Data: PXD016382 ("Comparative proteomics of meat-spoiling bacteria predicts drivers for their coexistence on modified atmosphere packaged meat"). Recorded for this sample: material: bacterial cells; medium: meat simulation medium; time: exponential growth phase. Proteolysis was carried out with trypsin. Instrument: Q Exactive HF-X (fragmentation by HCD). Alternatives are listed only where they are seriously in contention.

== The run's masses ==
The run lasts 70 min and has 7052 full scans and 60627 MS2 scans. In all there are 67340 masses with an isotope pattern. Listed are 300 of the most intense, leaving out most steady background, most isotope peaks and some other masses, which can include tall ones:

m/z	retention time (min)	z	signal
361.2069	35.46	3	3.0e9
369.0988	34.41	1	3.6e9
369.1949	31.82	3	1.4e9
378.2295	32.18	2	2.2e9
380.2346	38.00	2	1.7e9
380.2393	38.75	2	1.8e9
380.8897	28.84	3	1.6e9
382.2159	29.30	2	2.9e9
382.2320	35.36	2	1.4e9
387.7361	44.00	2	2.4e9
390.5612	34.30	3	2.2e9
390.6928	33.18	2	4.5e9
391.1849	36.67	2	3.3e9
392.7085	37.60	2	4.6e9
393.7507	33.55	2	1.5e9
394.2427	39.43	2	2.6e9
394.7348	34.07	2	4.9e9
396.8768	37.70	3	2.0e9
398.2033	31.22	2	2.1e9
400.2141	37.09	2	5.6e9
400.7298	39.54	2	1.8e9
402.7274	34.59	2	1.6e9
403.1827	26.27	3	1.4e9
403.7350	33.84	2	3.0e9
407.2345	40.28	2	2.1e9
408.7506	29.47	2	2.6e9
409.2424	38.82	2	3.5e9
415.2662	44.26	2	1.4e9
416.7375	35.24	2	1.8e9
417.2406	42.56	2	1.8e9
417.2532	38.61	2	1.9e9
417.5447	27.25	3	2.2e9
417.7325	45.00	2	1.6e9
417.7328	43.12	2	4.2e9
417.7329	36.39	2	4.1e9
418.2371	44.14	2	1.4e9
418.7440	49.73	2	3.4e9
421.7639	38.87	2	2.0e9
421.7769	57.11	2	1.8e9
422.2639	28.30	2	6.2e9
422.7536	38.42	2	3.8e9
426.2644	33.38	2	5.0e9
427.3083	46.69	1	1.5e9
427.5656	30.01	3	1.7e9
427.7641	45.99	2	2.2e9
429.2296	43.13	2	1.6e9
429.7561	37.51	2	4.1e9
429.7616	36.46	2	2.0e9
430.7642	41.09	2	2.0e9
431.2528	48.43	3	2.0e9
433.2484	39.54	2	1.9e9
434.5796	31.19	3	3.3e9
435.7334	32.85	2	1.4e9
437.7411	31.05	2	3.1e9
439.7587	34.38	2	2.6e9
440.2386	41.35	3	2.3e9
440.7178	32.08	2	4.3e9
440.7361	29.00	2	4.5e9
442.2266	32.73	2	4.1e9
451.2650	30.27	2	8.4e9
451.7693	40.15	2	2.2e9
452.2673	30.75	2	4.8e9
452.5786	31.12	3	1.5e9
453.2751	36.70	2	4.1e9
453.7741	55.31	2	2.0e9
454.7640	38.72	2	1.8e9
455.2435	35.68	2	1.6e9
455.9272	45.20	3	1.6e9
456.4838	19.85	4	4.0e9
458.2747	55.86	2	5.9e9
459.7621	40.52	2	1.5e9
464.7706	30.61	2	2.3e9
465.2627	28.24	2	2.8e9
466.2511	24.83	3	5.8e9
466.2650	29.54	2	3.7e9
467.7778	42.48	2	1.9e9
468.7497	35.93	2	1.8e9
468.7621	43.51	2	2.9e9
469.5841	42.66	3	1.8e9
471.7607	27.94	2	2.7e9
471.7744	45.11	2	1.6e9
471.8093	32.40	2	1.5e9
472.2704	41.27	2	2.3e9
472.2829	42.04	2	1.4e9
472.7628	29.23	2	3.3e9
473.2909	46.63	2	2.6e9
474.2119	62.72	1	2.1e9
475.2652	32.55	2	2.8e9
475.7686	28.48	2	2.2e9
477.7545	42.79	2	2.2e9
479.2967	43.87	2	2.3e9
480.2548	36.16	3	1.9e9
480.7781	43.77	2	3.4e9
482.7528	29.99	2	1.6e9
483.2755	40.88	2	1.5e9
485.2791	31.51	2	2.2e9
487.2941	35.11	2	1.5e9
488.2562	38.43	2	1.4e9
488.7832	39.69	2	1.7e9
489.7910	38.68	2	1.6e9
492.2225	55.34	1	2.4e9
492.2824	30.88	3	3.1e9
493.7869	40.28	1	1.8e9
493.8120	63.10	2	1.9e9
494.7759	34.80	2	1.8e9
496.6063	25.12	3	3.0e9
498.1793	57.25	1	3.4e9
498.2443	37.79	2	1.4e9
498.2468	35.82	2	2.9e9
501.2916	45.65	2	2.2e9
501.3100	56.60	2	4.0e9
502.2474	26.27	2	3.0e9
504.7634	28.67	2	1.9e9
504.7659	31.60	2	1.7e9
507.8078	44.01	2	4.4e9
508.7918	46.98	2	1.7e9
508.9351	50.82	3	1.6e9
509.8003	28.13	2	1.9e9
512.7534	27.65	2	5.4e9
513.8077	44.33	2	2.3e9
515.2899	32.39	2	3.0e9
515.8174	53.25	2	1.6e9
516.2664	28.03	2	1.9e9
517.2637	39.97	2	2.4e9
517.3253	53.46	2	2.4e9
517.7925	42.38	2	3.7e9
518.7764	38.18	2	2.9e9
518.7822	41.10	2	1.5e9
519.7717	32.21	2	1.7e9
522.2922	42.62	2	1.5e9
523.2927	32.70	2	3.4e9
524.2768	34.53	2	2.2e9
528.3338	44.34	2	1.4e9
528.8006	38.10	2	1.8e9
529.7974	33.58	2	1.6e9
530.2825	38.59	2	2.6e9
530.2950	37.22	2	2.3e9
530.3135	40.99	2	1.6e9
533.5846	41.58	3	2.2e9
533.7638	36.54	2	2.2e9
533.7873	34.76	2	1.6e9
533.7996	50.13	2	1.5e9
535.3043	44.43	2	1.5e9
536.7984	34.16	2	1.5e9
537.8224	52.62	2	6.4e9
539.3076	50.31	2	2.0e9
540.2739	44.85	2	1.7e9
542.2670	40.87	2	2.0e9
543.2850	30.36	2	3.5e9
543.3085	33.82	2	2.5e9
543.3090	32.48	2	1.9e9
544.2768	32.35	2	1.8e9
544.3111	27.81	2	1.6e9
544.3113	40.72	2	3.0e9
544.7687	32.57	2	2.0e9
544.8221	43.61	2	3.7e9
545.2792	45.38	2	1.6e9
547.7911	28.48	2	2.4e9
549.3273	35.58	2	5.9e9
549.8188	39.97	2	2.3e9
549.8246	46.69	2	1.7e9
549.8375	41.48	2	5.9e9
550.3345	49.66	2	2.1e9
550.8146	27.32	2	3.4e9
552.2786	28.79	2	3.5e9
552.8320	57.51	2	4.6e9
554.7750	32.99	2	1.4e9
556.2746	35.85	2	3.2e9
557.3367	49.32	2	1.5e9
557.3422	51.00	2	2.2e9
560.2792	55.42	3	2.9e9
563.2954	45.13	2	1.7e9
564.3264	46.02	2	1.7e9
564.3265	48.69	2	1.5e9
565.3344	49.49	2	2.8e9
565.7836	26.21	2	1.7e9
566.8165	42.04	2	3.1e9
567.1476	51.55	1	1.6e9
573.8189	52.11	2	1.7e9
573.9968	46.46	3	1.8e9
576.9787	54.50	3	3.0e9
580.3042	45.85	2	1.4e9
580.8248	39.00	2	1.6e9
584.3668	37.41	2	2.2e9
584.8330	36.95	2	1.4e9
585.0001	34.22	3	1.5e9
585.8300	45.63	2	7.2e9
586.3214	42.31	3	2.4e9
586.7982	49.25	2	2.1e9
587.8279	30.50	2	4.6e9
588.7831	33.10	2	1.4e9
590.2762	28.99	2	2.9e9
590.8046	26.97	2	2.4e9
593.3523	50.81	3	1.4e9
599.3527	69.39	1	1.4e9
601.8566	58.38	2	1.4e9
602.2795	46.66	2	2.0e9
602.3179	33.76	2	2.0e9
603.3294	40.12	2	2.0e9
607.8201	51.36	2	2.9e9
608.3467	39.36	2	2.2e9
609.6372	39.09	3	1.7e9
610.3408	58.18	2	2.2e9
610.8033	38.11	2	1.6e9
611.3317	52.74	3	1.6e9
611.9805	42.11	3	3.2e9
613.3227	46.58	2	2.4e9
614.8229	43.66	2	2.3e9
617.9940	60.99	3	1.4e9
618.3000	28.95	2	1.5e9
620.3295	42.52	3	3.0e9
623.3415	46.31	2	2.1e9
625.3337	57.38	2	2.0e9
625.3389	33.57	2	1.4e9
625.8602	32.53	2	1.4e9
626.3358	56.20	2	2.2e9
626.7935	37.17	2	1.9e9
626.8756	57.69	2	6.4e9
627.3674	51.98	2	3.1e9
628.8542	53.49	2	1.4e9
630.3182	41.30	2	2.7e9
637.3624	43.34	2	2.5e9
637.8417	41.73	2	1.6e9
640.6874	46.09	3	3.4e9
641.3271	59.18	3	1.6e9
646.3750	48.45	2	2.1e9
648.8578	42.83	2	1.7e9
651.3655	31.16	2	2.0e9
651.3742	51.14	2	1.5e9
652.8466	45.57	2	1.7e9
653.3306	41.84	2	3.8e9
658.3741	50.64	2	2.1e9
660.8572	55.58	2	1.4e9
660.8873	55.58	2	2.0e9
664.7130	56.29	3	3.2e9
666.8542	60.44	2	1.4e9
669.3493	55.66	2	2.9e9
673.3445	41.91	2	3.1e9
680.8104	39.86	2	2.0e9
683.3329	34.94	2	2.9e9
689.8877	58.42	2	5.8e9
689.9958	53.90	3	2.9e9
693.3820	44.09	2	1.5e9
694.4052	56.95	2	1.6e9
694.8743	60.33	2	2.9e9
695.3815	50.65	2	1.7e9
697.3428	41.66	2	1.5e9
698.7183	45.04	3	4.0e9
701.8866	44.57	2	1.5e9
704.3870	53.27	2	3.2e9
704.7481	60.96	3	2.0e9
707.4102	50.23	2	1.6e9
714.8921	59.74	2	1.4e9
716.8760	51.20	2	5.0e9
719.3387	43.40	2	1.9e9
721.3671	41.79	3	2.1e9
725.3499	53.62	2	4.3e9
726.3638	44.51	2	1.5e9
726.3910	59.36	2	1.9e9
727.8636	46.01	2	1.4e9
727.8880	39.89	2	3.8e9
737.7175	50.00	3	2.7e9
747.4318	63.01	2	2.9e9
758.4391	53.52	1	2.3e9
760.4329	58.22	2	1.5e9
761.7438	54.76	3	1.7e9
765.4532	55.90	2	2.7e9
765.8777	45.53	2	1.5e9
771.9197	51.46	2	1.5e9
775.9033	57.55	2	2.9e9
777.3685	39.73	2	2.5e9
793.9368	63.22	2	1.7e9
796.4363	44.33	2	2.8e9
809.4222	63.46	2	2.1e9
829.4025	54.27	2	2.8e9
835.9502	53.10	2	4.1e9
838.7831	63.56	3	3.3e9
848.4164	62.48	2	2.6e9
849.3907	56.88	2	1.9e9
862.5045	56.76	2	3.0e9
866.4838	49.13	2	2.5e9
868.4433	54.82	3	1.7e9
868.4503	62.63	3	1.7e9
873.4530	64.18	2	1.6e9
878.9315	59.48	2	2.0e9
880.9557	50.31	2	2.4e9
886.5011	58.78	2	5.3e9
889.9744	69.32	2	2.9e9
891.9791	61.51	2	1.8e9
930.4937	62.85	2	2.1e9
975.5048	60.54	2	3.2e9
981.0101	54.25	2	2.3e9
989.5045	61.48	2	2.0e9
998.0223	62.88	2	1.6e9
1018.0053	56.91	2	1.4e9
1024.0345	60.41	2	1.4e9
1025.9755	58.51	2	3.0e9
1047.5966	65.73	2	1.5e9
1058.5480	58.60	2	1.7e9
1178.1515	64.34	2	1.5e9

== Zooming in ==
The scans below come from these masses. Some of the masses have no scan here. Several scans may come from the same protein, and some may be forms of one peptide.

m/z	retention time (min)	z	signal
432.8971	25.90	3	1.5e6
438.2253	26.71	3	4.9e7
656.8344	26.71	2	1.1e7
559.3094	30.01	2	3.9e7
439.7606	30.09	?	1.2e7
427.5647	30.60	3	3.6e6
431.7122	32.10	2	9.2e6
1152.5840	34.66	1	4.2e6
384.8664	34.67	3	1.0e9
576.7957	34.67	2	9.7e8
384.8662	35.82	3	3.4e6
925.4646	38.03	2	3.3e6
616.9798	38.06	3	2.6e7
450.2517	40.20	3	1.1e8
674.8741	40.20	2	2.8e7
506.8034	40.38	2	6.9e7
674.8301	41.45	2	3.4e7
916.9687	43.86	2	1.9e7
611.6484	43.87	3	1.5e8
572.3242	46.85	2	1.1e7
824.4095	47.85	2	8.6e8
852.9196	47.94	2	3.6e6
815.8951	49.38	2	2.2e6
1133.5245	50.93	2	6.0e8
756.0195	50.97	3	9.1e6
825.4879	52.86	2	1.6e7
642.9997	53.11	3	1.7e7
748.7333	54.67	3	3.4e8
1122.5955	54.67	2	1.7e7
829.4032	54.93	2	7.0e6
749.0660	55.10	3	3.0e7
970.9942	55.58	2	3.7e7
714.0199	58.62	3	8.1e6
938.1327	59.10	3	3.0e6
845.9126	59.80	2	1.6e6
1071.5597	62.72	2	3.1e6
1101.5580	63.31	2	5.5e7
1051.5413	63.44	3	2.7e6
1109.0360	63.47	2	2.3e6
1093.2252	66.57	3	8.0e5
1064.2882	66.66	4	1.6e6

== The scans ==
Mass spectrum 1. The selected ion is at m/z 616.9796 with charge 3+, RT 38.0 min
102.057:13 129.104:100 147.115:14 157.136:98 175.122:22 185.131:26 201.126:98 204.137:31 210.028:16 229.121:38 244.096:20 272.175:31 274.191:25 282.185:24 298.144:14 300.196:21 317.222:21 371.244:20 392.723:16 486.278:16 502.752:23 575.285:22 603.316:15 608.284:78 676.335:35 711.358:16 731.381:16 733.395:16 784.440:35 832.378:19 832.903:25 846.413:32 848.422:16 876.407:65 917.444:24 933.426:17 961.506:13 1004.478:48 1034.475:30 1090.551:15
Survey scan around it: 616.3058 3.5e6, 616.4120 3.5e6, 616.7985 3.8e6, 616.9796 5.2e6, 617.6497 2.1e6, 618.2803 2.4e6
First choice: AIDQAM[+15.9949]IELDGTENKGK, 0.99
From: Enolase (eno, A0AB35G0D6)
Peak labels: 102.06 = imm. E; 129.10 = y1-H2O; 147.12 = y1; 157.14 = a2; 185.13 = b2; 204.14 = y2; 711.36 = y13²⁺; 733.40 = y7; 832.90 = y15²⁺; 848.42 = y8; 961.51 = y9; 1090.55 = y10
Probably co-isolated: DLSADQEDAIR/2 at m/z 616.80, with 175.12 = y1; 229.12 = b2; 603.32 = y5; 731.38 = y6; 917.44 = y8; 1004.48 = y9

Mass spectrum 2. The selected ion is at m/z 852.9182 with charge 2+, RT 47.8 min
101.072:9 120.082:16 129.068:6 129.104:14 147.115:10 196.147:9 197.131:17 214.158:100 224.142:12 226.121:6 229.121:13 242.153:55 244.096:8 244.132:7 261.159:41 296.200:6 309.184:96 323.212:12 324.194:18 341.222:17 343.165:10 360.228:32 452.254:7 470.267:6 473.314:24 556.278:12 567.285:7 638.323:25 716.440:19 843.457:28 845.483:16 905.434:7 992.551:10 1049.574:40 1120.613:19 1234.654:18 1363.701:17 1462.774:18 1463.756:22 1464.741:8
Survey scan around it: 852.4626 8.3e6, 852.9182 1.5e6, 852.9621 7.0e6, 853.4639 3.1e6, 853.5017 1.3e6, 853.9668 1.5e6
First choice: [+57.0215]-AIDQAMIELDGTENK, 0.40
From: Enolase (eno, A0AB35G0D6), if the peptide is right
Peak labels: 101.07 = a1; 129.07 = b1; 129.10 = y1-H2O; 147.12 = y1; 214.16 = a2; 224.14 = b2-H2O; 242.15 = b2; 244.13 = y2-NH3; 261.16 = y2; 556.28 = b5; 905.43 = y8

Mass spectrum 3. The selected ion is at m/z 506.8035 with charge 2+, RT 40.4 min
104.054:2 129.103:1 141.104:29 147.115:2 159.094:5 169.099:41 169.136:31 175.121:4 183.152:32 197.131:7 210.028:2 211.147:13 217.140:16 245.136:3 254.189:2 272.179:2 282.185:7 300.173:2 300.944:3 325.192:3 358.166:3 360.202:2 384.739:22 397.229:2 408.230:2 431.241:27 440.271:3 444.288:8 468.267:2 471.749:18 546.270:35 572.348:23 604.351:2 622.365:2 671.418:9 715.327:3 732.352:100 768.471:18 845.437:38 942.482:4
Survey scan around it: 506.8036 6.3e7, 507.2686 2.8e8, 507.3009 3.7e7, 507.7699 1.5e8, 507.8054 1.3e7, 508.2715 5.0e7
First choice: IMPVGAPTVK, 0.99
From: Enolase (eno, A0AB35G0D6)
Peak labels: 104.05 = imm. M; 129.10 = y1-H2O; 147.12 = y1; 217.14 = a2; 245.14 = b2; 384.74 = y8²⁺; 444.29 = y4; 572.35 = y6; 671.42 = y7; 768.47 = y8

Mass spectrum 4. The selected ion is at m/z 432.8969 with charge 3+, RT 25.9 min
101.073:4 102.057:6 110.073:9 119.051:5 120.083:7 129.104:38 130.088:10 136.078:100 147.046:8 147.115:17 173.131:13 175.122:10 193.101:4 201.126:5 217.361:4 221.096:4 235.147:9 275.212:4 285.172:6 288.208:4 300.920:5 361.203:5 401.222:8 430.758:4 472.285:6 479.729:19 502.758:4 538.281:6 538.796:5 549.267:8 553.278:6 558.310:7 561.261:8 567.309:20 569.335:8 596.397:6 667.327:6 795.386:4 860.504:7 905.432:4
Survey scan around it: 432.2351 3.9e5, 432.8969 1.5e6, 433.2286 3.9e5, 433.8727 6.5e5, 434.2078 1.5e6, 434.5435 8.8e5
First choice: YGSETFH[+15.9949]ALKK, 0.30
From: Enolase (eno, A0AB35G0D6), if the peptide is right
Peak labels: 102.06 = imm. E; 110.07 = imm. H; 120.08 = imm. F; 129.10 = y1-H2O; 130.09 = y1-NH3; 136.08 = imm. Y; 147.12 = y1; 193.10 = a2; 221.10 = b2; 275.21 = y2; 430.76 = y7²⁺; 538.80 = y9²⁺; 558.31 = y10-H2O²⁺; 567.31 = y10²⁺; 860.50 = y7

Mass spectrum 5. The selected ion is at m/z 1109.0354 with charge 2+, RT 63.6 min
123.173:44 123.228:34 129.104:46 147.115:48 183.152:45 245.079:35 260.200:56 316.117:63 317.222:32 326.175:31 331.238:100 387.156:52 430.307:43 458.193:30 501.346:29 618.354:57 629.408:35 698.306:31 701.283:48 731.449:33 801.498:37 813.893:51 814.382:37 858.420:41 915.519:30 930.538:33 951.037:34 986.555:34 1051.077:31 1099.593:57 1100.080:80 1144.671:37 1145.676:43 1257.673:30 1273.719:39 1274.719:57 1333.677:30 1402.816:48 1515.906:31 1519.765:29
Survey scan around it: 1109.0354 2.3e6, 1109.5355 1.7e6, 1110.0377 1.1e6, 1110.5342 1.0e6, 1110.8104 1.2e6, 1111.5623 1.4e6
First choice: PIDENEWEDWATITAELGK, 0.90
From: Enolase (eno, A0AB35G0D6)
Peak labels: 129.10 = y1-H2O; 147.12 = y1; 183.15 = a2; 317.22 = y3; 326.18 = b3; 618.35 = y6; 698.31 = b6; 1333.68 = y12; 1519.77 = y13

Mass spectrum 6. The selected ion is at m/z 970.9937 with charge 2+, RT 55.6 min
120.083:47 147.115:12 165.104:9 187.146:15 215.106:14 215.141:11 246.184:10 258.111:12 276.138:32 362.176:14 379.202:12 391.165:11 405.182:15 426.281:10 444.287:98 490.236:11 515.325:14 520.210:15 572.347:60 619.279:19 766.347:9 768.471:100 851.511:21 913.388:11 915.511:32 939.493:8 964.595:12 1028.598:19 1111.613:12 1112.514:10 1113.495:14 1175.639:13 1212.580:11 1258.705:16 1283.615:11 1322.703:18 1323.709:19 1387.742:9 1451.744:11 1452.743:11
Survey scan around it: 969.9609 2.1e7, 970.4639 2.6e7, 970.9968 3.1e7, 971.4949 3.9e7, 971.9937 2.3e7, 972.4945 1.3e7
Against scan 3, the neutral mass is about 928.38 Da heavier. Shared peaks include scan 3's y1, y4, y6 and y8.
First choice: VDFQEFM[+15.9949]IM[+15.9949]PVGAPTVK, 0.99
From: Enolase (eno, A0AB35G0D6)
Peak labels: 120.08 = imm. F; 147.12 = y1; 215.11 = b2; 246.18 = y2; 258.11 = internal-QE; 276.14 = internal-FQ; 362.18 = b3; 391.17 = internal-DFQ; 405.18 = internal-FQE; 426.28 = y4-H2O; 444.29 = y4; 490.24 = b4; 515.33 = y5; 520.21 = internal-DFQE; 572.35 = y6; 619.28 = b5; 766.35 = b6; 768.47 = y8; 851.51 = y9-CH4SO; 913.39 = b7; 915.51 = y9; 964.60 = y10-CH4SO; 1028.60 = y10; 1175.64 = y11; 1258.71 = y12-CH4SO; 1322.70 = y12; 1323.71 = y12 iso1; 1387.74 = y13-CH4SO; 1451.74 = y13; 1452.74 = y13 iso1

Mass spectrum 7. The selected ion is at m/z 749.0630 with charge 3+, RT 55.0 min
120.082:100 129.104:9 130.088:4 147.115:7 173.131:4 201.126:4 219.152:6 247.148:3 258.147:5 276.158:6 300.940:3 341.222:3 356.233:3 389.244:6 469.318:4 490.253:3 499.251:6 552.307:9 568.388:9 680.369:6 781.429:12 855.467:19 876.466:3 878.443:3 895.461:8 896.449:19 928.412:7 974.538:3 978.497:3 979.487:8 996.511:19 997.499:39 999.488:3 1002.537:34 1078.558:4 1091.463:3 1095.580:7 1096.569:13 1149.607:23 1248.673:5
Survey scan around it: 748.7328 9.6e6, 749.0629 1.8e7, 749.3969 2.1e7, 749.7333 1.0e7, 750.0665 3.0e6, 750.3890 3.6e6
First choice: KVQLVGDDFFVTN[+0.9840]TQYLEK, 0.50; else KVQLVGDDFFVTNTQYLEK at M+1, 0.45
A deamidated peptide is hard to tell from a heavier isotope of the unmodified one.
From: Enolase (eno, A0AB35G0D6)
Peak labels (first sequence): 120.08 = imm. F; 129.10 = y1-H2O; 130.09 = y1-NH3; 147.12 = y1; 173.13 = internal-VT-CO; 201.13 = internal-VT; 219.15 = internal-FV-CO; 247.15 = internal-FV; 258.15 = y2-H2O; 276.16 = y2; 341.22 = internal-VQL; 356.23 = b3; 389.24 = y3; 469.32 = b4; 499.25 = y8²⁺; 552.31 = y4; 568.39 = b5; 680.37 = y5; 855.47 = b8; 878.44 = y7-H2O; 896.45 = y7; 974.54 = a9; 979.49 = y8-H2O; 997.50 = y8; 1002.54 = b9; 1078.56 = y9-H2O; 1096.57 = y9; 1149.61 = b10; 1248.67 = b11

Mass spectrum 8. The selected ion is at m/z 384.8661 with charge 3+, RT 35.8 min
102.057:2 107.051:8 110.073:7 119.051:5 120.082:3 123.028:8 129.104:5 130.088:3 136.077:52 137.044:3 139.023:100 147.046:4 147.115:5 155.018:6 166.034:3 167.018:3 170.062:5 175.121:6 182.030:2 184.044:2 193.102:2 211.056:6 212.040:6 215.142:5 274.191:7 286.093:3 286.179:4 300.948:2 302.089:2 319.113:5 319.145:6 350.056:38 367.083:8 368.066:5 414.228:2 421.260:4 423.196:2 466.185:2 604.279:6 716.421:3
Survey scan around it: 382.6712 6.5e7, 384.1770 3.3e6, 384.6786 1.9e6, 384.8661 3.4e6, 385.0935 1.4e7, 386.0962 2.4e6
First choice: YGSETFHALK, 0.60
From: Enolase (eno, A0AB35G0D6), if the peptide is right
Peak labels: 110.07 = imm. H; 120.08 = imm. F; 129.10 = y1-H2O; 130.09 = y1-NH3; 136.08 = imm. Y; 147.12 = y1; 414.23 = y7-H2O²⁺; 716.42 = y6

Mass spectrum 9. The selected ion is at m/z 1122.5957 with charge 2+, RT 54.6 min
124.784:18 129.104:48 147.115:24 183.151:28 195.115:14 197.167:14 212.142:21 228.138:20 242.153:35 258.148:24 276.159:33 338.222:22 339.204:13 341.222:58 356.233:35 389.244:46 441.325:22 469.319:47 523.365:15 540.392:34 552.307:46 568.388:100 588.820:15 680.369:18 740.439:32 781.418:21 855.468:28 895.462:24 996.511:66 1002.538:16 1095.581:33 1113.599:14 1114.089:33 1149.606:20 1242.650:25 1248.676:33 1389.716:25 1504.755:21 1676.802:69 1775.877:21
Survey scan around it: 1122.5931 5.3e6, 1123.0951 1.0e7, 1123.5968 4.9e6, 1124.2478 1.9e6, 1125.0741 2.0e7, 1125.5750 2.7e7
First choice: KVQLVGDDFFVTNTQYLEK, 0.99
From: Enolase (eno, A0AB35G0D6)
Peak labels: 129.10 = y1-H2O; 147.12 = y1; 228.14 = internal-VQ; 242.15 = internal-QL; 258.15 = y2-H2O; 276.16 = y2; 338.22 = b3-H2O; 339.20 = b3-NH3; 341.22 = internal-VQL; 356.23 = b3; 389.24 = y3; 441.33 = a4; 469.32 = b4; 540.39 = a5; 552.31 = y4; 568.39 = b5; 680.37 = y5; 740.44 = b7; 781.42 = y6; 855.47 = b8; 895.46 = y7; 996.51 = y8; 1002.54 = b9; 1095.58 = y9; 1114.09 = precursor-NH3²⁺; 1149.61 = b10; 1242.65 = y10; 1248.68 = b11; 1389.72 = y11; 1504.76 = y12; 1676.80 = y14; 1775.88 = y15

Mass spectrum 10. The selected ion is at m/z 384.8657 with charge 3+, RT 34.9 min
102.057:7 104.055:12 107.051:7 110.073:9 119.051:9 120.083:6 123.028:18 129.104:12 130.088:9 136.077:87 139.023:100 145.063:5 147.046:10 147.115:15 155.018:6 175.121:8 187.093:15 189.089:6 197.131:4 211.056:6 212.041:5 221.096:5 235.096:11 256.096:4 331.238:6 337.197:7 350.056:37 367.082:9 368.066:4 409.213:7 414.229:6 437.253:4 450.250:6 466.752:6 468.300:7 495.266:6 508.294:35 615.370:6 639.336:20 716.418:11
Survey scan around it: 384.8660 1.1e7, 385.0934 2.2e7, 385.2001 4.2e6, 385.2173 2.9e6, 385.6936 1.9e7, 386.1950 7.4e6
First choice: YGSETFHALK, 0.99
From: Enolase (eno, A0AB35G0D6)
Peak labels: 102.06 = imm. E; 110.07 = imm. H; 120.08 = imm. F; 129.10 = y1-H2O; 130.09 = y1-NH3; 136.08 = imm. Y; 147.12 = y1; 221.10 = b2; 331.24 = y3; 414.23 = y7-H2O²⁺; 466.75 = y8²⁺; 468.30 = y4; 495.27 = y9²⁺; 615.37 = y5; 716.42 = y6

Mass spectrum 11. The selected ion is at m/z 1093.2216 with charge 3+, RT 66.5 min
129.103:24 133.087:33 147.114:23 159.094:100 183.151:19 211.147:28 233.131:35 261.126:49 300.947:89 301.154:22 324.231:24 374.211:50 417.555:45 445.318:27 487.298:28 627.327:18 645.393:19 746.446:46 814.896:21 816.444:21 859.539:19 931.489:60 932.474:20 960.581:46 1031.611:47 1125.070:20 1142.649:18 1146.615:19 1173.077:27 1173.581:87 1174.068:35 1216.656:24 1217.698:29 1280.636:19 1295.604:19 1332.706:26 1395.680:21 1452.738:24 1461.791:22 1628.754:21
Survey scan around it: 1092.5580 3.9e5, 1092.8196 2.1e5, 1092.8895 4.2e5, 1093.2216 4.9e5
First choice: YPIISIEDPIDENEWEDWATITAELGKK at M+2, 0.60; else YPIISIEDPIDEN[+0.9840]EWEDWATITAELGKK at M+1, 0.40
A deamidated peptide is hard to tell from a heavier isotope of the unmodified one.
From: Enolase (eno, A0AB35G0D6)
Peak labels (first sequence): 129.10 = y1-H2O; 147.11 = y1; 159.09 = imm. W; 183.15 = internal-PI-CO; 211.15 = internal-PI; 233.13 = a2; 261.13 = b2; 324.23 = internal-PII; 374.21 = b3; 445.32 = y4; 487.30 = b4; 645.39 = y6; 746.45 = y7; 816.44 = b7; 859.54 = y8; 931.49 = b8; 960.58 = y9; 1031.61 = y10; 1173.08 = y20²⁺; 1173.58 = y20²⁺ iso1; 1217.70 = y11; 1332.71 = y12; 1461.79 = y13; 1628.75 = b14

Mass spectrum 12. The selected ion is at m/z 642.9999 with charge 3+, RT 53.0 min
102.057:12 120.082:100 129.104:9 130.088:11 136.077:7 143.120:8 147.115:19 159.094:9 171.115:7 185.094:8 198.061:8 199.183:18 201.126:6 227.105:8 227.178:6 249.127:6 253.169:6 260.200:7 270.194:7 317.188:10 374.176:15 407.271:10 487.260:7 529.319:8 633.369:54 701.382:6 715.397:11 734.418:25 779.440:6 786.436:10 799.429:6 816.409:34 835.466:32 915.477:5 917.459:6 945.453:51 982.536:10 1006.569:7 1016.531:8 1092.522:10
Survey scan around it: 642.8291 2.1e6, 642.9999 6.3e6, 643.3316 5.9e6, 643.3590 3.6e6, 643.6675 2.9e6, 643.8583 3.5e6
First choice: LRWSTGDEFTTPEFIK, 0.99
From: Enolase (eno, A0AB35G0D6)
Peak labels: 102.06 = imm. E; 120.08 = imm. F; 129.10 = y1-H2O; 130.09 = y1-NH3; 147.12 = y1; 159.09 = imm. W; 227.11 = internal-PE; 249.13 = internal-FT; 253.17 = b2-NH3; 260.20 = y2; 270.19 = b2; 317.19 = y5²⁺; 374.18 = internal-PEF; 407.27 = y3; 487.26 = internal-PEFI; 633.37 = y5; 701.38 = b6; 734.42 = y6; 816.41 = b7; 835.47 = y7; 917.46 = a8; 945.45 = b8; 982.54 = y8; 1092.52 = b9
Probably co-isolated: GIVTEAWSPLGR/2 at m/z 643.36, with 171.12 = b2; 529.32 = y5; 715.40 = y6; 786.44 = y7; 915.48 = y8; 1016.53 = y9

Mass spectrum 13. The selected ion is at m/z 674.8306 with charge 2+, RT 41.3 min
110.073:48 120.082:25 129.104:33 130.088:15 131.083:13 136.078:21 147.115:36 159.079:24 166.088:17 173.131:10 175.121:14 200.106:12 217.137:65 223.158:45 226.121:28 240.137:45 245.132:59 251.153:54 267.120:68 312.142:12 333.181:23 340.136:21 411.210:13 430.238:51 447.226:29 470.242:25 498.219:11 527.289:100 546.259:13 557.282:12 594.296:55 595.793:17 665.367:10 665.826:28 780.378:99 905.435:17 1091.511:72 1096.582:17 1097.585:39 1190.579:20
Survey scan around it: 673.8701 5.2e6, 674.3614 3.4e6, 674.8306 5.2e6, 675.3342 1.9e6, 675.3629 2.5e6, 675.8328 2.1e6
First choice: unidentified

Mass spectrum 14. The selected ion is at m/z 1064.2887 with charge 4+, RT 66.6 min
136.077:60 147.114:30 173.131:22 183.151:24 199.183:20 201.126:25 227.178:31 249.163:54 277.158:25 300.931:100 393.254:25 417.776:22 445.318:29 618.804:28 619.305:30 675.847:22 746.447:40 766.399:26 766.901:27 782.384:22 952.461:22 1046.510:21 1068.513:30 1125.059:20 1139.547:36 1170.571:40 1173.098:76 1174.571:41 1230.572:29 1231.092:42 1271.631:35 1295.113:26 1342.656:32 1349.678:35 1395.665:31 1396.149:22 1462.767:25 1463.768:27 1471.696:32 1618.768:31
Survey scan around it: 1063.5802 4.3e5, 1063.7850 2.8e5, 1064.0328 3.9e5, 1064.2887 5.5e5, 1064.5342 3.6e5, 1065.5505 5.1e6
First choice: YLEDLADRYPIISIEDPIDENEWEDWATITAELGKK at M+3, 0.70; else YLEDLADRYPIISIEDPIDEN[+0.9840]EWEDWATITAELGKK at M+2, 0.20
A deamidated peptide is hard to tell from a heavier isotope of the unmodified one.
From: Enolase (eno, A0AB35G0D6)
Peak labels (first sequence): 136.08 = imm. Y; 147.11 = y1; 173.13 = internal-IS-CO; 199.18 = internal-II-CO; 201.13 = internal-IS; 227.18 = internal-II; 249.16 = a2; 277.16 = b2; 445.32 = y4; 618.80 = b10²⁺; 619.31 = b10²⁺ iso1; 746.45 = y7; 766.40 = b13-H2O²⁺; 766.90 = b13-NH3²⁺; 782.38 = y20³⁺; 1139.55 = b9; 1230.57 = y21²⁺; 1295.11 = y22²⁺; 1342.66 = y23-H2O²⁺; 1349.68 = b11; 1395.67 = b23²⁺; 1462.77 = b12; 1463.77 = b12 iso1

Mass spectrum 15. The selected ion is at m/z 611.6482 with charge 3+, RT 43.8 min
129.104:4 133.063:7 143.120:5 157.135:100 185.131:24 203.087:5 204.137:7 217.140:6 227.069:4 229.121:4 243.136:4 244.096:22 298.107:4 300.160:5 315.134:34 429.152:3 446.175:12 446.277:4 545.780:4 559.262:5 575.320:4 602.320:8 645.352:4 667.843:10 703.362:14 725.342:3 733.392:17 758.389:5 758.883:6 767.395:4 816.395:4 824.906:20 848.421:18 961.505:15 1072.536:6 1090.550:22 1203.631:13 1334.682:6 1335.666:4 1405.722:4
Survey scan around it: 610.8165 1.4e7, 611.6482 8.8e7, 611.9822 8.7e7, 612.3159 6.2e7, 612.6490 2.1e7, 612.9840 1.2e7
Relative to scan 1, this peptide measures about 15.99 Da lighter. Shared peaks include that scan's b2, y2, y7, y8, y9 and y10. Shifted by that mass, divided by the ion's charge: scan 1's y13²⁺ to 703.36, y15²⁺ to 824.91.
First choice: AIDQAMIELDGTENKGK, 0.99
From: Enolase (eno, A0AB35G0D6)
Peak labels: 129.10 = y1-H2O; 157.14 = a2; 185.13 = b2; 203.09 = internal-AM; 204.14 = y2; 229.12 = internal-ID; 243.14 = internal-IE; 244.10 = internal-DQ; 300.16 = b3; 315.13 = internal-DQA; 446.18 = internal-DQAM; 446.28 = y4; 545.78 = y10²⁺; 575.32 = y5; 602.32 = y11²⁺; 667.84 = y12²⁺; 703.36 = y13²⁺; 733.39 = y7; 758.39 = y14-H2O²⁺; 758.88 = y14-NH3²⁺; 767.40 = y14²⁺; 816.40 = y15-NH3²⁺; 824.91 = y15²⁺; 848.42 = y8; 961.51 = y9; 1072.54 = y10-H2O; 1090.55 = y10; 1203.63 = y11; 1334.68 = y12; 1405.72 = y13

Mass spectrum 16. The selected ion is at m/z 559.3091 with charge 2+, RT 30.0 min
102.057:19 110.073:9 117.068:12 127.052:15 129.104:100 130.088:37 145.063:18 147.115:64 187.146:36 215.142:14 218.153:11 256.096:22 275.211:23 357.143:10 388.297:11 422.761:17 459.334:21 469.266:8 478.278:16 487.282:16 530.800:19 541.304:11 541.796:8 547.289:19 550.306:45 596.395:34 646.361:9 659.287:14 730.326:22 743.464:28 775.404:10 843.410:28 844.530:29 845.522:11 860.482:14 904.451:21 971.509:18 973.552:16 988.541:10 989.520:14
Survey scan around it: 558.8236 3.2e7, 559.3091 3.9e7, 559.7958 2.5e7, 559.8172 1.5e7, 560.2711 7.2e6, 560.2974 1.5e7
First choice: GSETFHALKK, 0.99
From: Enolase (eno, A0AB35G0D6)
Peak labels: 102.06 = imm. E; 110.07 = imm. H; 117.07 = a2; 127.05 = b2-H2O; 129.10 = y1-H2O; 130.09 = y1-NH3; 145.06 = b2; 147.12 = y1; 256.10 = b3-H2O; 275.21 = y2; 357.14 = b4-H2O; 388.30 = y3; 422.76 = y7²⁺; 459.33 = y4; 478.28 = y8-H2O²⁺; 487.28 = y8²⁺; 530.80 = y9²⁺; 550.31 = precursor-H2O²⁺; 596.40 = y5; 659.29 = b6; 730.33 = b7; 743.46 = y6; 843.41 = b8; 971.51 = b9; 973.55 = y8

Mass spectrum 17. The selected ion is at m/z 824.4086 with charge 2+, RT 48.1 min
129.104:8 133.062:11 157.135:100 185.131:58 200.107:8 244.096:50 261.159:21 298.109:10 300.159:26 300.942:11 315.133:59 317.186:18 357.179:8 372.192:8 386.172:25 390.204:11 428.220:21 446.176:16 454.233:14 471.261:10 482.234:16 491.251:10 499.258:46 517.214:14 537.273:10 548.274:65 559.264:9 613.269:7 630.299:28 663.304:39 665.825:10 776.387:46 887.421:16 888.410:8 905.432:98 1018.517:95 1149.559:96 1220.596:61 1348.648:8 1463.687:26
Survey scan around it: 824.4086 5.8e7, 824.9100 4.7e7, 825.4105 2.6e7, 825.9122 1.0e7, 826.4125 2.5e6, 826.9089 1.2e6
Against scan 15, the neutral mass is about 185.12 Da lighter. Shared peaks include scan 15's b2 and b3. Shifted by that mass: scan 15's y4 to 261.16 (y2 here), y5 to 390.20 (y3 here), y7 to 548.27 (y5 here), y8 to 663.30 (y6 here), y9 to 776.39 (y7 here).
First choice: AIDQAMIELDGTENK, 0.99
From: Enolase (eno, A0AB35G0D6)
Peak labels: 129.10 = y1-H2O; 157.14 = a2; 185.13 = b2; 200.11 = internal-QA; 244.10 = internal-DQ; 261.16 = y2; 300.16 = b3; 315.13 = internal-DQA; 357.18 = internal-IDQ; 372.19 = y3-H2O; 390.20 = y3; 428.22 = b4; 446.18 = internal-DQAM; 471.26 = a5; 482.23 = b5-NH3; 491.25 = y4; 499.26 = b5; 548.27 = y5; 613.27 = b6-NH3; 630.30 = b6; 663.30 = y6; 665.83 = y12-H2O²⁺; 776.39 = y7; 887.42 = y8-H2O; 888.41 = y8-NH3; 905.43 = y8; 1018.52 = y9; 1149.56 = y10; 1220.60 = y11; 1348.65 = y12; 1463.69 = y13

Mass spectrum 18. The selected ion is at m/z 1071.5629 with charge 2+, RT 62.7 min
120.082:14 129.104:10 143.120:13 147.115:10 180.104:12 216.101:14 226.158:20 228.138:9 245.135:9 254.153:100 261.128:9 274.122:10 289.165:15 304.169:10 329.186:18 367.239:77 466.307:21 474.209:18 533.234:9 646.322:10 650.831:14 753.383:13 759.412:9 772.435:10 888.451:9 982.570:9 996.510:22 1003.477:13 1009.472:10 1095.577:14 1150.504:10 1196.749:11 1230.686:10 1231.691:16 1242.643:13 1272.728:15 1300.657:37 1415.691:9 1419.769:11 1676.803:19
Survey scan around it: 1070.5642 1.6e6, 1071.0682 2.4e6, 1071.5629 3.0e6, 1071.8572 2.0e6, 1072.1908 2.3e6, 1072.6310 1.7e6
First choice: [+26.0157]-VQLVGDDFFVTNTQYLEK, 0.40
From: Enolase (eno, A0AB35G0D6), if the peptide is right
Peak labels: 120.08 = imm. F; 129.10 = y1-H2O; 147.12 = y1; 216.10 = internal-TN; 226.16 = a2; 254.15 = b2; 367.24 = b3; 466.31 = b4; 753.38 = b7; 888.45 = y15²⁺; 996.51 = y8; 1095.58 = y9; 1242.64 = y10; 1676.80 = y14

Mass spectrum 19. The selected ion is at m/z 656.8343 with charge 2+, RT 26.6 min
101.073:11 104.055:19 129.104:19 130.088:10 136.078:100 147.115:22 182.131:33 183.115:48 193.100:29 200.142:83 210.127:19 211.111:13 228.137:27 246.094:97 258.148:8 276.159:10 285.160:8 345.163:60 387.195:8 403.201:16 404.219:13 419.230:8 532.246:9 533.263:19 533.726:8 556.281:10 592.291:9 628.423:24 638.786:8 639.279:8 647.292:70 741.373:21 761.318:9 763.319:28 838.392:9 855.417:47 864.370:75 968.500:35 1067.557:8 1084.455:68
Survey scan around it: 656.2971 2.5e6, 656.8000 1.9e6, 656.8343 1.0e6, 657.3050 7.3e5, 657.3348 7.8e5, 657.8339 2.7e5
First choice: MNVINGGAHSANK, 0.99
From: Enolase (eno, A0AB35G0D6)
Peak labels: 104.06 = imm. M; 129.10 = y1-H2O; 130.09 = y1-NH3; 147.12 = y1; 246.09 = b2; 285.16 = internal-ING; 345.16 = b3; 419.23 = y4; 741.37 = y8; 838.39 = y9-NH3; 855.42 = y9; 968.50 = y10

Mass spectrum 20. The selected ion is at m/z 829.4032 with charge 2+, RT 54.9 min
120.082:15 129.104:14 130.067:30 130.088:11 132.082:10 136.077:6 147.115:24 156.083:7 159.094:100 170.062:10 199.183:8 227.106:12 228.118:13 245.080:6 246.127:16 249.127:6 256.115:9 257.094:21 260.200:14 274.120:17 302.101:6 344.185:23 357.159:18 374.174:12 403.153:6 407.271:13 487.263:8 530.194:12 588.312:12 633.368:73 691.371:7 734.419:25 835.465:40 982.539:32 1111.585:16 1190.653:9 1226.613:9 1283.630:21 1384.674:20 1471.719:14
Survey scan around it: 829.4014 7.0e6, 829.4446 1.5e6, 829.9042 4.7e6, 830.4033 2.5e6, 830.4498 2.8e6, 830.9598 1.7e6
Relative to scan 12, the neutral mass is about 269.19 Da lighter. The peaks in common include that scan's y1, y2, y3, y5, y6, y7 and y8.
First choice: WSTGDEFTTPEFIK, 0.99
From: Enolase (eno, A0AB35G0D6)
Peak labels: 120.08 = imm. F; 129.10 = y1-H2O; 130.09 = y1-NH3; 147.12 = y1; 159.09 = imm. W; 227.11 = internal-PE; 245.08 = internal-DE; 246.13 = a2; 249.13 = internal-FT; 256.12 = b2-H2O; 260.20 = y2; 274.12 = b2; 302.10 = internal-GDE; 357.16 = b3-H2O; 374.17 = internal-PEF; 403.15 = internal-TGDE; 407.27 = y3; 487.26 = internal-PEFI; 633.37 = y5; 734.42 = y6; 835.47 = y7; 982.54 = y8; 1111.59 = y9; 1226.61 = y10; 1283.63 = y11; 1384.67 = y12; 1471.72 = y13

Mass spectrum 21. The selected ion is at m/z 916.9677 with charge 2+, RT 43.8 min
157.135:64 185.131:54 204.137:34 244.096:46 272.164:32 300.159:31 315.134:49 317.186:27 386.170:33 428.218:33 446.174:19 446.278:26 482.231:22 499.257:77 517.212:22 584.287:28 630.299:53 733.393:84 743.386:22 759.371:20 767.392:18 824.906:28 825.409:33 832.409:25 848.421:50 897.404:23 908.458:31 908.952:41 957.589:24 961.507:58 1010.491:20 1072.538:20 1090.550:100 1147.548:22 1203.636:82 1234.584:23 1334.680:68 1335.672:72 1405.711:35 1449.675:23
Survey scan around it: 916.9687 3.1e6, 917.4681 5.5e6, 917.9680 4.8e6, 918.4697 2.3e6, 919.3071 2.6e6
The same neutral mass as scan 15, at another charge and at about the same time. Shared peaks include scan 15's y8, y9, y10, y11, y12, y13, y14²⁺ and y15²⁺.
First choice: AIDQAMIELDGTENKGK, 0.99
From: Enolase (eno, A0AB35G0D6)
Peak labels: 157.14 = a2; 185.13 = b2; 204.14 = y2; 244.10 = internal-DQ; 272.16 = a3; 300.16 = b3; 315.13 = internal-DQA; 428.22 = b4; 446.17 = internal-DQAM; 446.28 = y4; 482.23 = b5-NH3; 499.26 = b5; 630.30 = b6; 733.39 = y7; 743.39 = b7; 767.39 = y14²⁺; 824.91 = y15²⁺; 825.41 = y15²⁺ iso1; 848.42 = y8; 908.46 = precursor-NH3²⁺; 908.95 = precursor-NH3²⁺ iso1; 961.51 = y9; 1072.54 = y10-H2O; 1090.55 = y10; 1203.64 = y11; 1334.68 = y12; 1335.67 = y12 iso1; 1405.71 = y13
Probably co-isolated: GITINTSHIEYETEAR/2 at m/z 917.46, with 897.40 = y7; 1010.49 = y8; 1147.55 = y9; 1234.58 = y10; 1449.68 = y12

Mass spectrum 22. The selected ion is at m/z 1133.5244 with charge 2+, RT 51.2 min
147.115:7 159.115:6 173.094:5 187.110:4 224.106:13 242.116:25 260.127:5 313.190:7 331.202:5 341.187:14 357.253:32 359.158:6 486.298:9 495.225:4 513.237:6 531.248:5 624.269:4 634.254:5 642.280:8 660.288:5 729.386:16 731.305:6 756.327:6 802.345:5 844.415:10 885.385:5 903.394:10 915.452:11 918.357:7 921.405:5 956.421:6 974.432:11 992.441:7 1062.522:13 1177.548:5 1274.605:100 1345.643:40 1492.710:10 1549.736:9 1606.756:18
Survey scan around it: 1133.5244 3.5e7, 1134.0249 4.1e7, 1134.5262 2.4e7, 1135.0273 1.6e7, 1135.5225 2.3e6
First choice: ATSVGDEGGFAPDFADNEEPLK, 0.99
From: Enolase (eno, A0AB35G0D6)
Peak labels: 147.12 = y1; 159.12 = internal-SV-CO; 173.09 = b2; 187.11 = internal-SV; 242.12 = b3-H2O; 260.13 = b3; 341.19 = b4-H2O; 357.25 = y3; 359.16 = internal-SVGD; 486.30 = y4; 513.24 = b6-H2O; 531.25 = b6; 642.28 = b7-H2O; 660.29 = b7; 729.39 = y6; 756.33 = b9-H2O; 844.42 = y7; 903.39 = b10-H2O; 915.45 = y8; 921.41 = b10; 974.43 = b11-H2O; 992.44 = b11; 1062.52 = y9; 1177.55 = y10; 1274.61 = y11; 1345.64 = y12; 1492.71 = y13; 1549.74 = y14; 1606.76 = y15

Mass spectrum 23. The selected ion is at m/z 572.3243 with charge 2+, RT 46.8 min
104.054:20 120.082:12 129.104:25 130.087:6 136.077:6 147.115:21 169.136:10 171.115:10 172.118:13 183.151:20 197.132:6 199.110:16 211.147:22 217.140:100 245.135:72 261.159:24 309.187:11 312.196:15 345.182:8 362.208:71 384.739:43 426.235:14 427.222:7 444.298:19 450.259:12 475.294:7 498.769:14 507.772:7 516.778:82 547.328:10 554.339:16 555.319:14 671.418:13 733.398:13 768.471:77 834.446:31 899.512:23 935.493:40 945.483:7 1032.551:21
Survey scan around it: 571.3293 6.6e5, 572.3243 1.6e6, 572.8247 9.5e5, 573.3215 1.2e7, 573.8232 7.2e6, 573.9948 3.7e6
Compared with scan 3, this peptide measures about 131.04 Da heavier. Shared peaks include that scan's y1, y7, y8 and y8²⁺.
First choice: MIMPVGAPTVK, 0.80
From: Enolase (eno, A0AB35G0D6), if the peptide is right
Peak labels: 104.05 = imm. M; 129.10 = y1-H2O; 130.09 = y1-NH3; 147.12 = y1; 169.14 = internal-PV-CO; 171.12 = internal-PT-CO; 197.13 = internal-PV; 199.11 = internal-PT; 217.14 = a2; 245.14 = b2; 384.74 = y8²⁺; 450.26 = y9²⁺; 554.34 = y6-H2O; 555.32 = y6-NH3; 671.42 = y7; 768.47 = y8; 899.51 = y9

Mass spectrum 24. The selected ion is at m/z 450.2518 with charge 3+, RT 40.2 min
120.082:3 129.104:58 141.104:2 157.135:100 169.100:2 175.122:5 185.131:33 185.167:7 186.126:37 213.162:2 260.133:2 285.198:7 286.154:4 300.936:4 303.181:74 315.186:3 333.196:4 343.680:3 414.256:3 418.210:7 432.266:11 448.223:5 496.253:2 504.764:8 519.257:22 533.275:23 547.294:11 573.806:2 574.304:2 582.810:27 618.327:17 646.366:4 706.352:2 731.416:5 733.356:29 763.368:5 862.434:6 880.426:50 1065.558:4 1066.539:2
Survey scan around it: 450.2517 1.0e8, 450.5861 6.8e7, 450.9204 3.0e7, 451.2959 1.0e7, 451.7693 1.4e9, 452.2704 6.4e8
First choice: ALVGKFDVTDQR, 0.99
From: Enolase (eno, A0AB35G0D6)
Peak labels: 120.08 = imm. F; 157.14 = a2; 175.12 = y1; 185.13 = b2; 185.17 = internal-LV-CO; 186.13 = internal-GK; 213.16 = internal-LV; 260.13 = y4²⁺; 285.20 = internal-VGK; 286.15 = y2-NH3; 303.18 = y2; 333.20 = internal-GKF; 418.21 = y3; 432.27 = internal-VGKF; 448.22 = internal-GKFD; 496.25 = y8-NH3²⁺; 504.76 = y8²⁺; 519.26 = y4; 533.28 = y9²⁺; 573.81 = y10-H2O²⁺; 574.30 = y10-H2O²⁺ iso1; 582.81 = y10²⁺; 618.33 = y5; 731.42 = b7; 733.36 = y6; 880.43 = y7

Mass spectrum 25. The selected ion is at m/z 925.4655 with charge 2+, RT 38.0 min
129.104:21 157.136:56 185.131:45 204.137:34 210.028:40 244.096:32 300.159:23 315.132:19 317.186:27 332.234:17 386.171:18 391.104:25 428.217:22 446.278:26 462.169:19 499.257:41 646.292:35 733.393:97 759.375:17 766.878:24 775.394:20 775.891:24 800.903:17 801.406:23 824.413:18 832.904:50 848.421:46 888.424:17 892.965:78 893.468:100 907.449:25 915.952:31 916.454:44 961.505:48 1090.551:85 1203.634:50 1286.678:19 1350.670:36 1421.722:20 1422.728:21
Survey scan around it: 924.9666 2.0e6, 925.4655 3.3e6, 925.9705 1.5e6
First choice: AIDQAM[+15.9949]IELDGTENKGK at M+1, 0.99
From: Enolase (eno, A0AB35G0D6)
Peak labels: 129.10 = y1-H2O; 157.14 = a2; 185.13 = b2; 204.14 = y2; 244.10 = internal-DQ; 300.16 = b3; 315.13 = internal-DQA; 332.23 = y3; 428.22 = b4; 446.28 = y4; 462.17 = internal-DQAM[+15.9949]; 499.26 = b5; 646.29 = b6; 733.39 = y7; 759.38 = b7; 766.88 = y14-NH3²⁺; 775.39 = y14²⁺; 775.89 = y14²⁺ iso1; 800.90 = y15-CH4SO²⁺; 801.41 = y15-CH4SO²⁺ iso1; 832.90 = y15²⁺; 848.42 = y8; 888.42 = b8; 892.97 = precursor-CH4SO²⁺; 893.47 = precursor-CH4SO²⁺ iso1; 915.95 = precursor-H2O²⁺; 916.45 = precursor-NH3²⁺; 961.51 = y9; 1090.55 = y10; 1203.63 = y11; 1286.68 = y12-CH4SO; 1350.67 = y12; 1421.72 = y13; 1422.73 = y13 iso1

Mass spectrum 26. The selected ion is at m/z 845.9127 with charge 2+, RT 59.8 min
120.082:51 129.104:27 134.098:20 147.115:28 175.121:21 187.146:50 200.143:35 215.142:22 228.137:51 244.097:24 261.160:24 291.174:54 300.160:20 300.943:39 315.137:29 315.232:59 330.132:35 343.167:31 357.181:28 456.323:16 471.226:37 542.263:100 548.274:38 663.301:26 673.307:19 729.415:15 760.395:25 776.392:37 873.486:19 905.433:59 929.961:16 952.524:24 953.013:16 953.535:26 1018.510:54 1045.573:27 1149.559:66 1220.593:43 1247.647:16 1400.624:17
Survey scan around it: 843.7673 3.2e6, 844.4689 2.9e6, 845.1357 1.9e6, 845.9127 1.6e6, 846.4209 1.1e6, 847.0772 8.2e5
Relative to scan 17, the neutral mass is about 43.01 Da heavier. The peaks in common include scan 17's y2, y5, y6, y7, y8, y9, y10 and y11. Moved by the same mass: that scan's b2 to 228.14, b3 to 343.17, b4 to 471.23, b5 to 542.26, b6 to 673.31.
First choice: [+43.0058]-AIDQAMIELDGTENK, 0.85
From: Enolase (eno, A0AB35G0D6)
Peak labels: 129.10 = y1-H2O; 147.12 = y1; 200.14 = a2; 228.14 = b2; 244.10 = internal-DQ; 261.16 = y2; 315.14 = internal-DQA; 343.17 = b3; 357.18 = internal-IDQ; 471.23 = b4; 542.26 = b5; 548.27 = y5; 663.30 = y6; 673.31 = b6; 776.39 = y7; 905.43 = y8; 1018.51 = y9; 1149.56 = y10; 1220.59 = y11

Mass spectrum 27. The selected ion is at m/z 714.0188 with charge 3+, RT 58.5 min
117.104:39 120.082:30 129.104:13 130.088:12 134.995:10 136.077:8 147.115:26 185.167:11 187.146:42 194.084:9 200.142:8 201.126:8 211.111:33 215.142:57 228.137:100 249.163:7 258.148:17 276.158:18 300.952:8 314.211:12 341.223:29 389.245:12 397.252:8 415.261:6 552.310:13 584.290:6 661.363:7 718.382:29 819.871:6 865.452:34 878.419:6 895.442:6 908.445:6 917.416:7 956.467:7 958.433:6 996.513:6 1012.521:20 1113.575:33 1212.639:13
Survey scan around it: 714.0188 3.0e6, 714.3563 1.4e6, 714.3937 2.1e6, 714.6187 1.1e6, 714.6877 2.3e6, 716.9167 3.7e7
First choice: VQLVGDDFFVTNTQYLEK with an aluminium ion in place of three protons (+23.958 Da) (unlocalised), 0.40
From: Enolase (eno, A0AB35G0D6), if the peptide is right
Peak labels: 120.08 = imm. F; 129.10 = y1-H2O; 130.09 = y1-NH3; 136.08 = imm. Y; 147.12 = y1; 200.14 = a2; 201.13 = internal-VT; 211.11 = b2-NH3; 228.14 = b2; 258.15 = y2-H2O; 276.16 = y2; 341.22 = b3; 389.25 = y3; 552.31 = y4; 996.51 = y8

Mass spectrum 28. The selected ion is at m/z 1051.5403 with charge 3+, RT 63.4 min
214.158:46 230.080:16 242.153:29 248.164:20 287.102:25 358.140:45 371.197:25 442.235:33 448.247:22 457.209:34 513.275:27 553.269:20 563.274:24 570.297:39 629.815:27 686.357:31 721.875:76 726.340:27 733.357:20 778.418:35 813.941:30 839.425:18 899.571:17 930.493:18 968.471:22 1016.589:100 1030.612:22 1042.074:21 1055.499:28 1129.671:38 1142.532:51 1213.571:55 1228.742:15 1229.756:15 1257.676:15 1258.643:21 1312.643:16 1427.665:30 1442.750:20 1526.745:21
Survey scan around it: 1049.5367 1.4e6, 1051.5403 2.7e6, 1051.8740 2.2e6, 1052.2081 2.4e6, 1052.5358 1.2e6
First choice: [+57.0215]-AIEAAGYKPGQDIAIAVDVASSELYDAETK, 0.70
From: Enolase (eno, A0AB35G0D6), if the peptide is right
Peak labels: 214.16 = a2; 242.15 = b2; 248.16 = y2; 371.20 = b3; 442.24 = b4; 448.25 = y4; 513.28 = b5; 563.27 = y5; 570.30 = b6; 629.82 = b12²⁺; 686.36 = b13²⁺; 721.88 = b14²⁺; 726.34 = y6; 733.36 = b7; 778.42 = b15²⁺; 813.94 = b16²⁺; 839.43 = y7; 968.47 = y8; 1055.50 = y9; 1142.53 = y10; 1213.57 = y11; 1312.64 = y12; 1427.67 = y13; 1442.75 = b14; 1526.75 = y14

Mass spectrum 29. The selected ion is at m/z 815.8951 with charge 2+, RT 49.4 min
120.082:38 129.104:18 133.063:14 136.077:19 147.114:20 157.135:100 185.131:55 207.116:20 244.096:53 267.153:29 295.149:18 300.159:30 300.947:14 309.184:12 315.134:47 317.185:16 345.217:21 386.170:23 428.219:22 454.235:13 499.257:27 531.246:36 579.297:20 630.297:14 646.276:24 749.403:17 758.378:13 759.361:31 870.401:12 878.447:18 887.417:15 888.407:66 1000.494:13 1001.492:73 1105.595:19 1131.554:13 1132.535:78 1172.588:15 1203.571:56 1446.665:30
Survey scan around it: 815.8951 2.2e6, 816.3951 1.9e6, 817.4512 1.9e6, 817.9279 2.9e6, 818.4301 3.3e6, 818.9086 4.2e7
Compared with scan 17, this peptide measures about 17.03 Da lighter. Shared peaks include scan 17's b2, b3, b4, b5 and b6. Moved by the same mass: scan 17's y5 to 531.25, y6 to 646.28, y7 to 759.36, y8 to 888.41, y9 to 1001.49.
First choice: AIDQAMIELDGTEN[-17.0265]K, 0.70
From: Enolase (eno, A0AB35G0D6), if the peptide is right
Peak labels: 129.10 = y1-H2O; 147.11 = y1; 157.14 = a2; 185.13 = b2; 244.10 = internal-DQ; 300.16 = b3; 315.13 = internal-DQA; 428.22 = b4; 499.26 = b5; 531.25 = y5; 630.30 = b6; 646.28 = y6; 759.36 = y7; 870.40 = y8-H2O; 888.41 = y8; 1001.49 = y9; 1132.54 = y10; 1203.57 = y11; 1446.67 = y13

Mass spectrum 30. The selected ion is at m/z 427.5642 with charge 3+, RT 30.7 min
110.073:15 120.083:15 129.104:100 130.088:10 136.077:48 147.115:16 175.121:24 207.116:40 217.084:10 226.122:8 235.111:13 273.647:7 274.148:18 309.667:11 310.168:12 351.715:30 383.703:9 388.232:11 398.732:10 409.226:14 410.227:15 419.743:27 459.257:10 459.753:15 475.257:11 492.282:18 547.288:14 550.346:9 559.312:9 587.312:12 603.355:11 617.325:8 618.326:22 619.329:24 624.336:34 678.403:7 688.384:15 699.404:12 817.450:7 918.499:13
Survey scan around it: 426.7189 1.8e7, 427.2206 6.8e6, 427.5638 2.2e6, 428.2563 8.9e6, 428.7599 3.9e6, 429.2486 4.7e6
First choice: YGSETFHALKK, 0.60
From: Enolase (eno, A0AB35G0D6), if the peptide is right
Peak labels: 110.07 = imm. H; 120.08 = imm. F; 130.09 = y1-NH3; 136.08 = imm. Y; 147.12 = y1; 559.31 = y10²⁺

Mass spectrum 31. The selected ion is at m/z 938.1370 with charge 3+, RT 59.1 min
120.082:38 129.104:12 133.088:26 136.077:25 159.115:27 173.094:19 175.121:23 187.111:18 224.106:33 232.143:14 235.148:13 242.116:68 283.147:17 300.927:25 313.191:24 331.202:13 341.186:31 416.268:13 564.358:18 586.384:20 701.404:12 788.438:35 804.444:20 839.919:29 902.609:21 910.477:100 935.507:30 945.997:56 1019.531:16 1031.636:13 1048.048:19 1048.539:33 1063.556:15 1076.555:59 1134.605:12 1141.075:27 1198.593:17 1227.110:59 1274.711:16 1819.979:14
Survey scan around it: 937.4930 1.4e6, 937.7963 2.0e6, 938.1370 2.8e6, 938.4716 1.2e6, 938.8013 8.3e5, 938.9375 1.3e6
First choice: ATSVGDEGGFAPDFADNEEPLKYLIR at M+1, 0.90
From: Enolase (eno, A0AB35G0D6)
Peak labels: 120.08 = imm. F; 136.08 = imm. Y; 159.12 = internal-SV-CO; 173.09 = b2; 175.12 = y1; 187.11 = internal-SV; 242.12 = b3-H2O; 341.19 = b4-H2O; 564.36 = y4; 804.44 = y13²⁺; 910.48 = y15²⁺; 946.00 = y16²⁺; 1019.53 = y17²⁺; 1031.64 = y8; 1048.05 = y18²⁺; 1076.56 = y19²⁺; 1141.08 = y20²⁺; 1198.59 = y21²⁺; 1227.11 = y22²⁺

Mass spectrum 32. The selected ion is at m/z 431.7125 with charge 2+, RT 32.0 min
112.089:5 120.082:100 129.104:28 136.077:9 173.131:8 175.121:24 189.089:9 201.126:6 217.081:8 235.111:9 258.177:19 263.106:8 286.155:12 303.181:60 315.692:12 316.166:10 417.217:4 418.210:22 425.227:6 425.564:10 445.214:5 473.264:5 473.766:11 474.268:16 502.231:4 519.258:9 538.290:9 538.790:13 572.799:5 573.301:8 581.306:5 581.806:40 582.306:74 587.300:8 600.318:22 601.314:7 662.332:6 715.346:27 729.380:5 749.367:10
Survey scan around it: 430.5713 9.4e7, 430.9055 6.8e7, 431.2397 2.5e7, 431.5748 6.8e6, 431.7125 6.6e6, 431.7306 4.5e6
First choice: FDVT[-18.0106]DQR, 0.45
From: Enolase (eno, A0AB35G0D6), if the peptide is right
Peak labels: 112.09 = imm. R-NH3; 120.08 = imm. F; 175.12 = y1; 235.11 = a2; 263.11 = b2; 286.16 = y2-NH3; 303.18 = y2; 417.22 = a4; 418.21 = y3; 445.21 = b4; 582.31 = y5-H2O; 600.32 = y5; 715.35 = y6

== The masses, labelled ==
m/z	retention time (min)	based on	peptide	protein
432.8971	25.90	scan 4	YGSETFH[+15.9949]ALKK (only a guess)	eno, if the peptide is right
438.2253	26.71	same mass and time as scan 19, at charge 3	MNVINGGAHSANK	eno
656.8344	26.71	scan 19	MNVINGGAHSANK	eno
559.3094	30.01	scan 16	GSETFHALKK	eno
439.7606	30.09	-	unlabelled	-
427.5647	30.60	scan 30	YGSETFHALKK (uncertain)	eno, if the peptide is right
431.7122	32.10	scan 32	FDVT[-18.0106]DQR (only a guess)	eno, if the peptide is right
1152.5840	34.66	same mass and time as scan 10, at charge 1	YGSETFHALK	eno
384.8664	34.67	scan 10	YGSETFHALK	eno
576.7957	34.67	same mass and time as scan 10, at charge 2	YGSETFHALK	eno
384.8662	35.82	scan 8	YGSETFHALK (uncertain)	eno, if the peptide is right
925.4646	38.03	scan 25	AIDQAM[+15.9949]IELDGTENKGK at M+1	eno
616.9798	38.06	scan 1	AIDQAM[+15.9949]IELDGTENKGK	eno
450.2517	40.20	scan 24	ALVGKFDVTDQR	eno
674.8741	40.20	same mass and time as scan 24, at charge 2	ALVGKFDVTDQR	eno
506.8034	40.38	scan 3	IMPVGAPTVK	eno
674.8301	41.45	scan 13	unlabelled	-
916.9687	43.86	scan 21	AIDQAMIELDGTENKGK	eno
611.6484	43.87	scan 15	AIDQAMIELDGTENKGK	eno
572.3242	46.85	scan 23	MIMPVGAPTVK (uncertain)	eno, if the peptide is right
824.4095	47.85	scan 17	AIDQAMIELDGTENK	eno
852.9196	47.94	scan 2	[+57.0215]-AIDQAMIELDGTENK (only a guess)	eno, if the peptide is right
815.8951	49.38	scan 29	AIDQAMIELDGTEN[-17.0265]K (uncertain)	eno, if the peptide is right
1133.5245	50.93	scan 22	ATSVGDEGGFAPDFADNEEPLK	eno
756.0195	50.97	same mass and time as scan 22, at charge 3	ATSVGDEGGFAPDFADNEEPLK	eno
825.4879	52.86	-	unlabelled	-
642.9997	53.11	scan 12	LRWSTGDEFTTPEFIK	eno
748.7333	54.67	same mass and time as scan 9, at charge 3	KVQLVGDDFFVTNTQYLEK	eno
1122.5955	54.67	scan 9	KVQLVGDDFFVTNTQYLEK	eno
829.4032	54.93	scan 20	WSTGDEFTTPEFIK	eno
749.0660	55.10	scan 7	KVQLVGDDFFVTN[+0.9840]TQYLEK (uncertain)	eno
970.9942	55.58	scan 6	VDFQEFM[+15.9949]IM[+15.9949]PVGAPTVK	eno
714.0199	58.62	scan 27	VQLVGDDFFVTNTQYLEK plus an aluminium ion in place of three protons (+23.958 Da), site not determined (only a guess)	eno, if the peptide is right
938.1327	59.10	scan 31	ATSVGDEGGFAPDFADNEEPLKYLIR at M+1	eno
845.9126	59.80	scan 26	[+43.0058]-AIDQAMIELDGTENK	eno
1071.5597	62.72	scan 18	[+26.0157]-VQLVGDDFFVTNTQYLEK (only a guess)	eno, if the peptide is right
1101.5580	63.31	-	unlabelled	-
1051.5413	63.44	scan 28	[+57.0215]-AIEAAGYKPGQDIAIAVDVASSELYDAETK (uncertain)	eno, if the peptide is right
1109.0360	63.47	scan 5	PIDENEWEDWATITAELGK	eno
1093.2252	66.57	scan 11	YPIISIEDPIDENEWEDWATITAELGKK at M+2 (uncertain)	eno
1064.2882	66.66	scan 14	YLEDLADRYPIISIEDPIDENEWEDWATITAELGKK at M+3 (uncertain)	eno

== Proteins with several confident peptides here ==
- Scans 1, 3, 5, 6, 7, 9, 10, 11, 12, 14, 15, 16, 17, 19, 20, 21, 22, 24, 25, 26 and 31: 16 peptides of Enolase (eno, A0AB35G0D6). These scans cover residues 78-106, 148-177, 182-192, 200-225 and 259-328 of its 441 residues. Scans 2, 4, 8, 18, 23, 27, 28, 29, 30 and 32 may belong here too.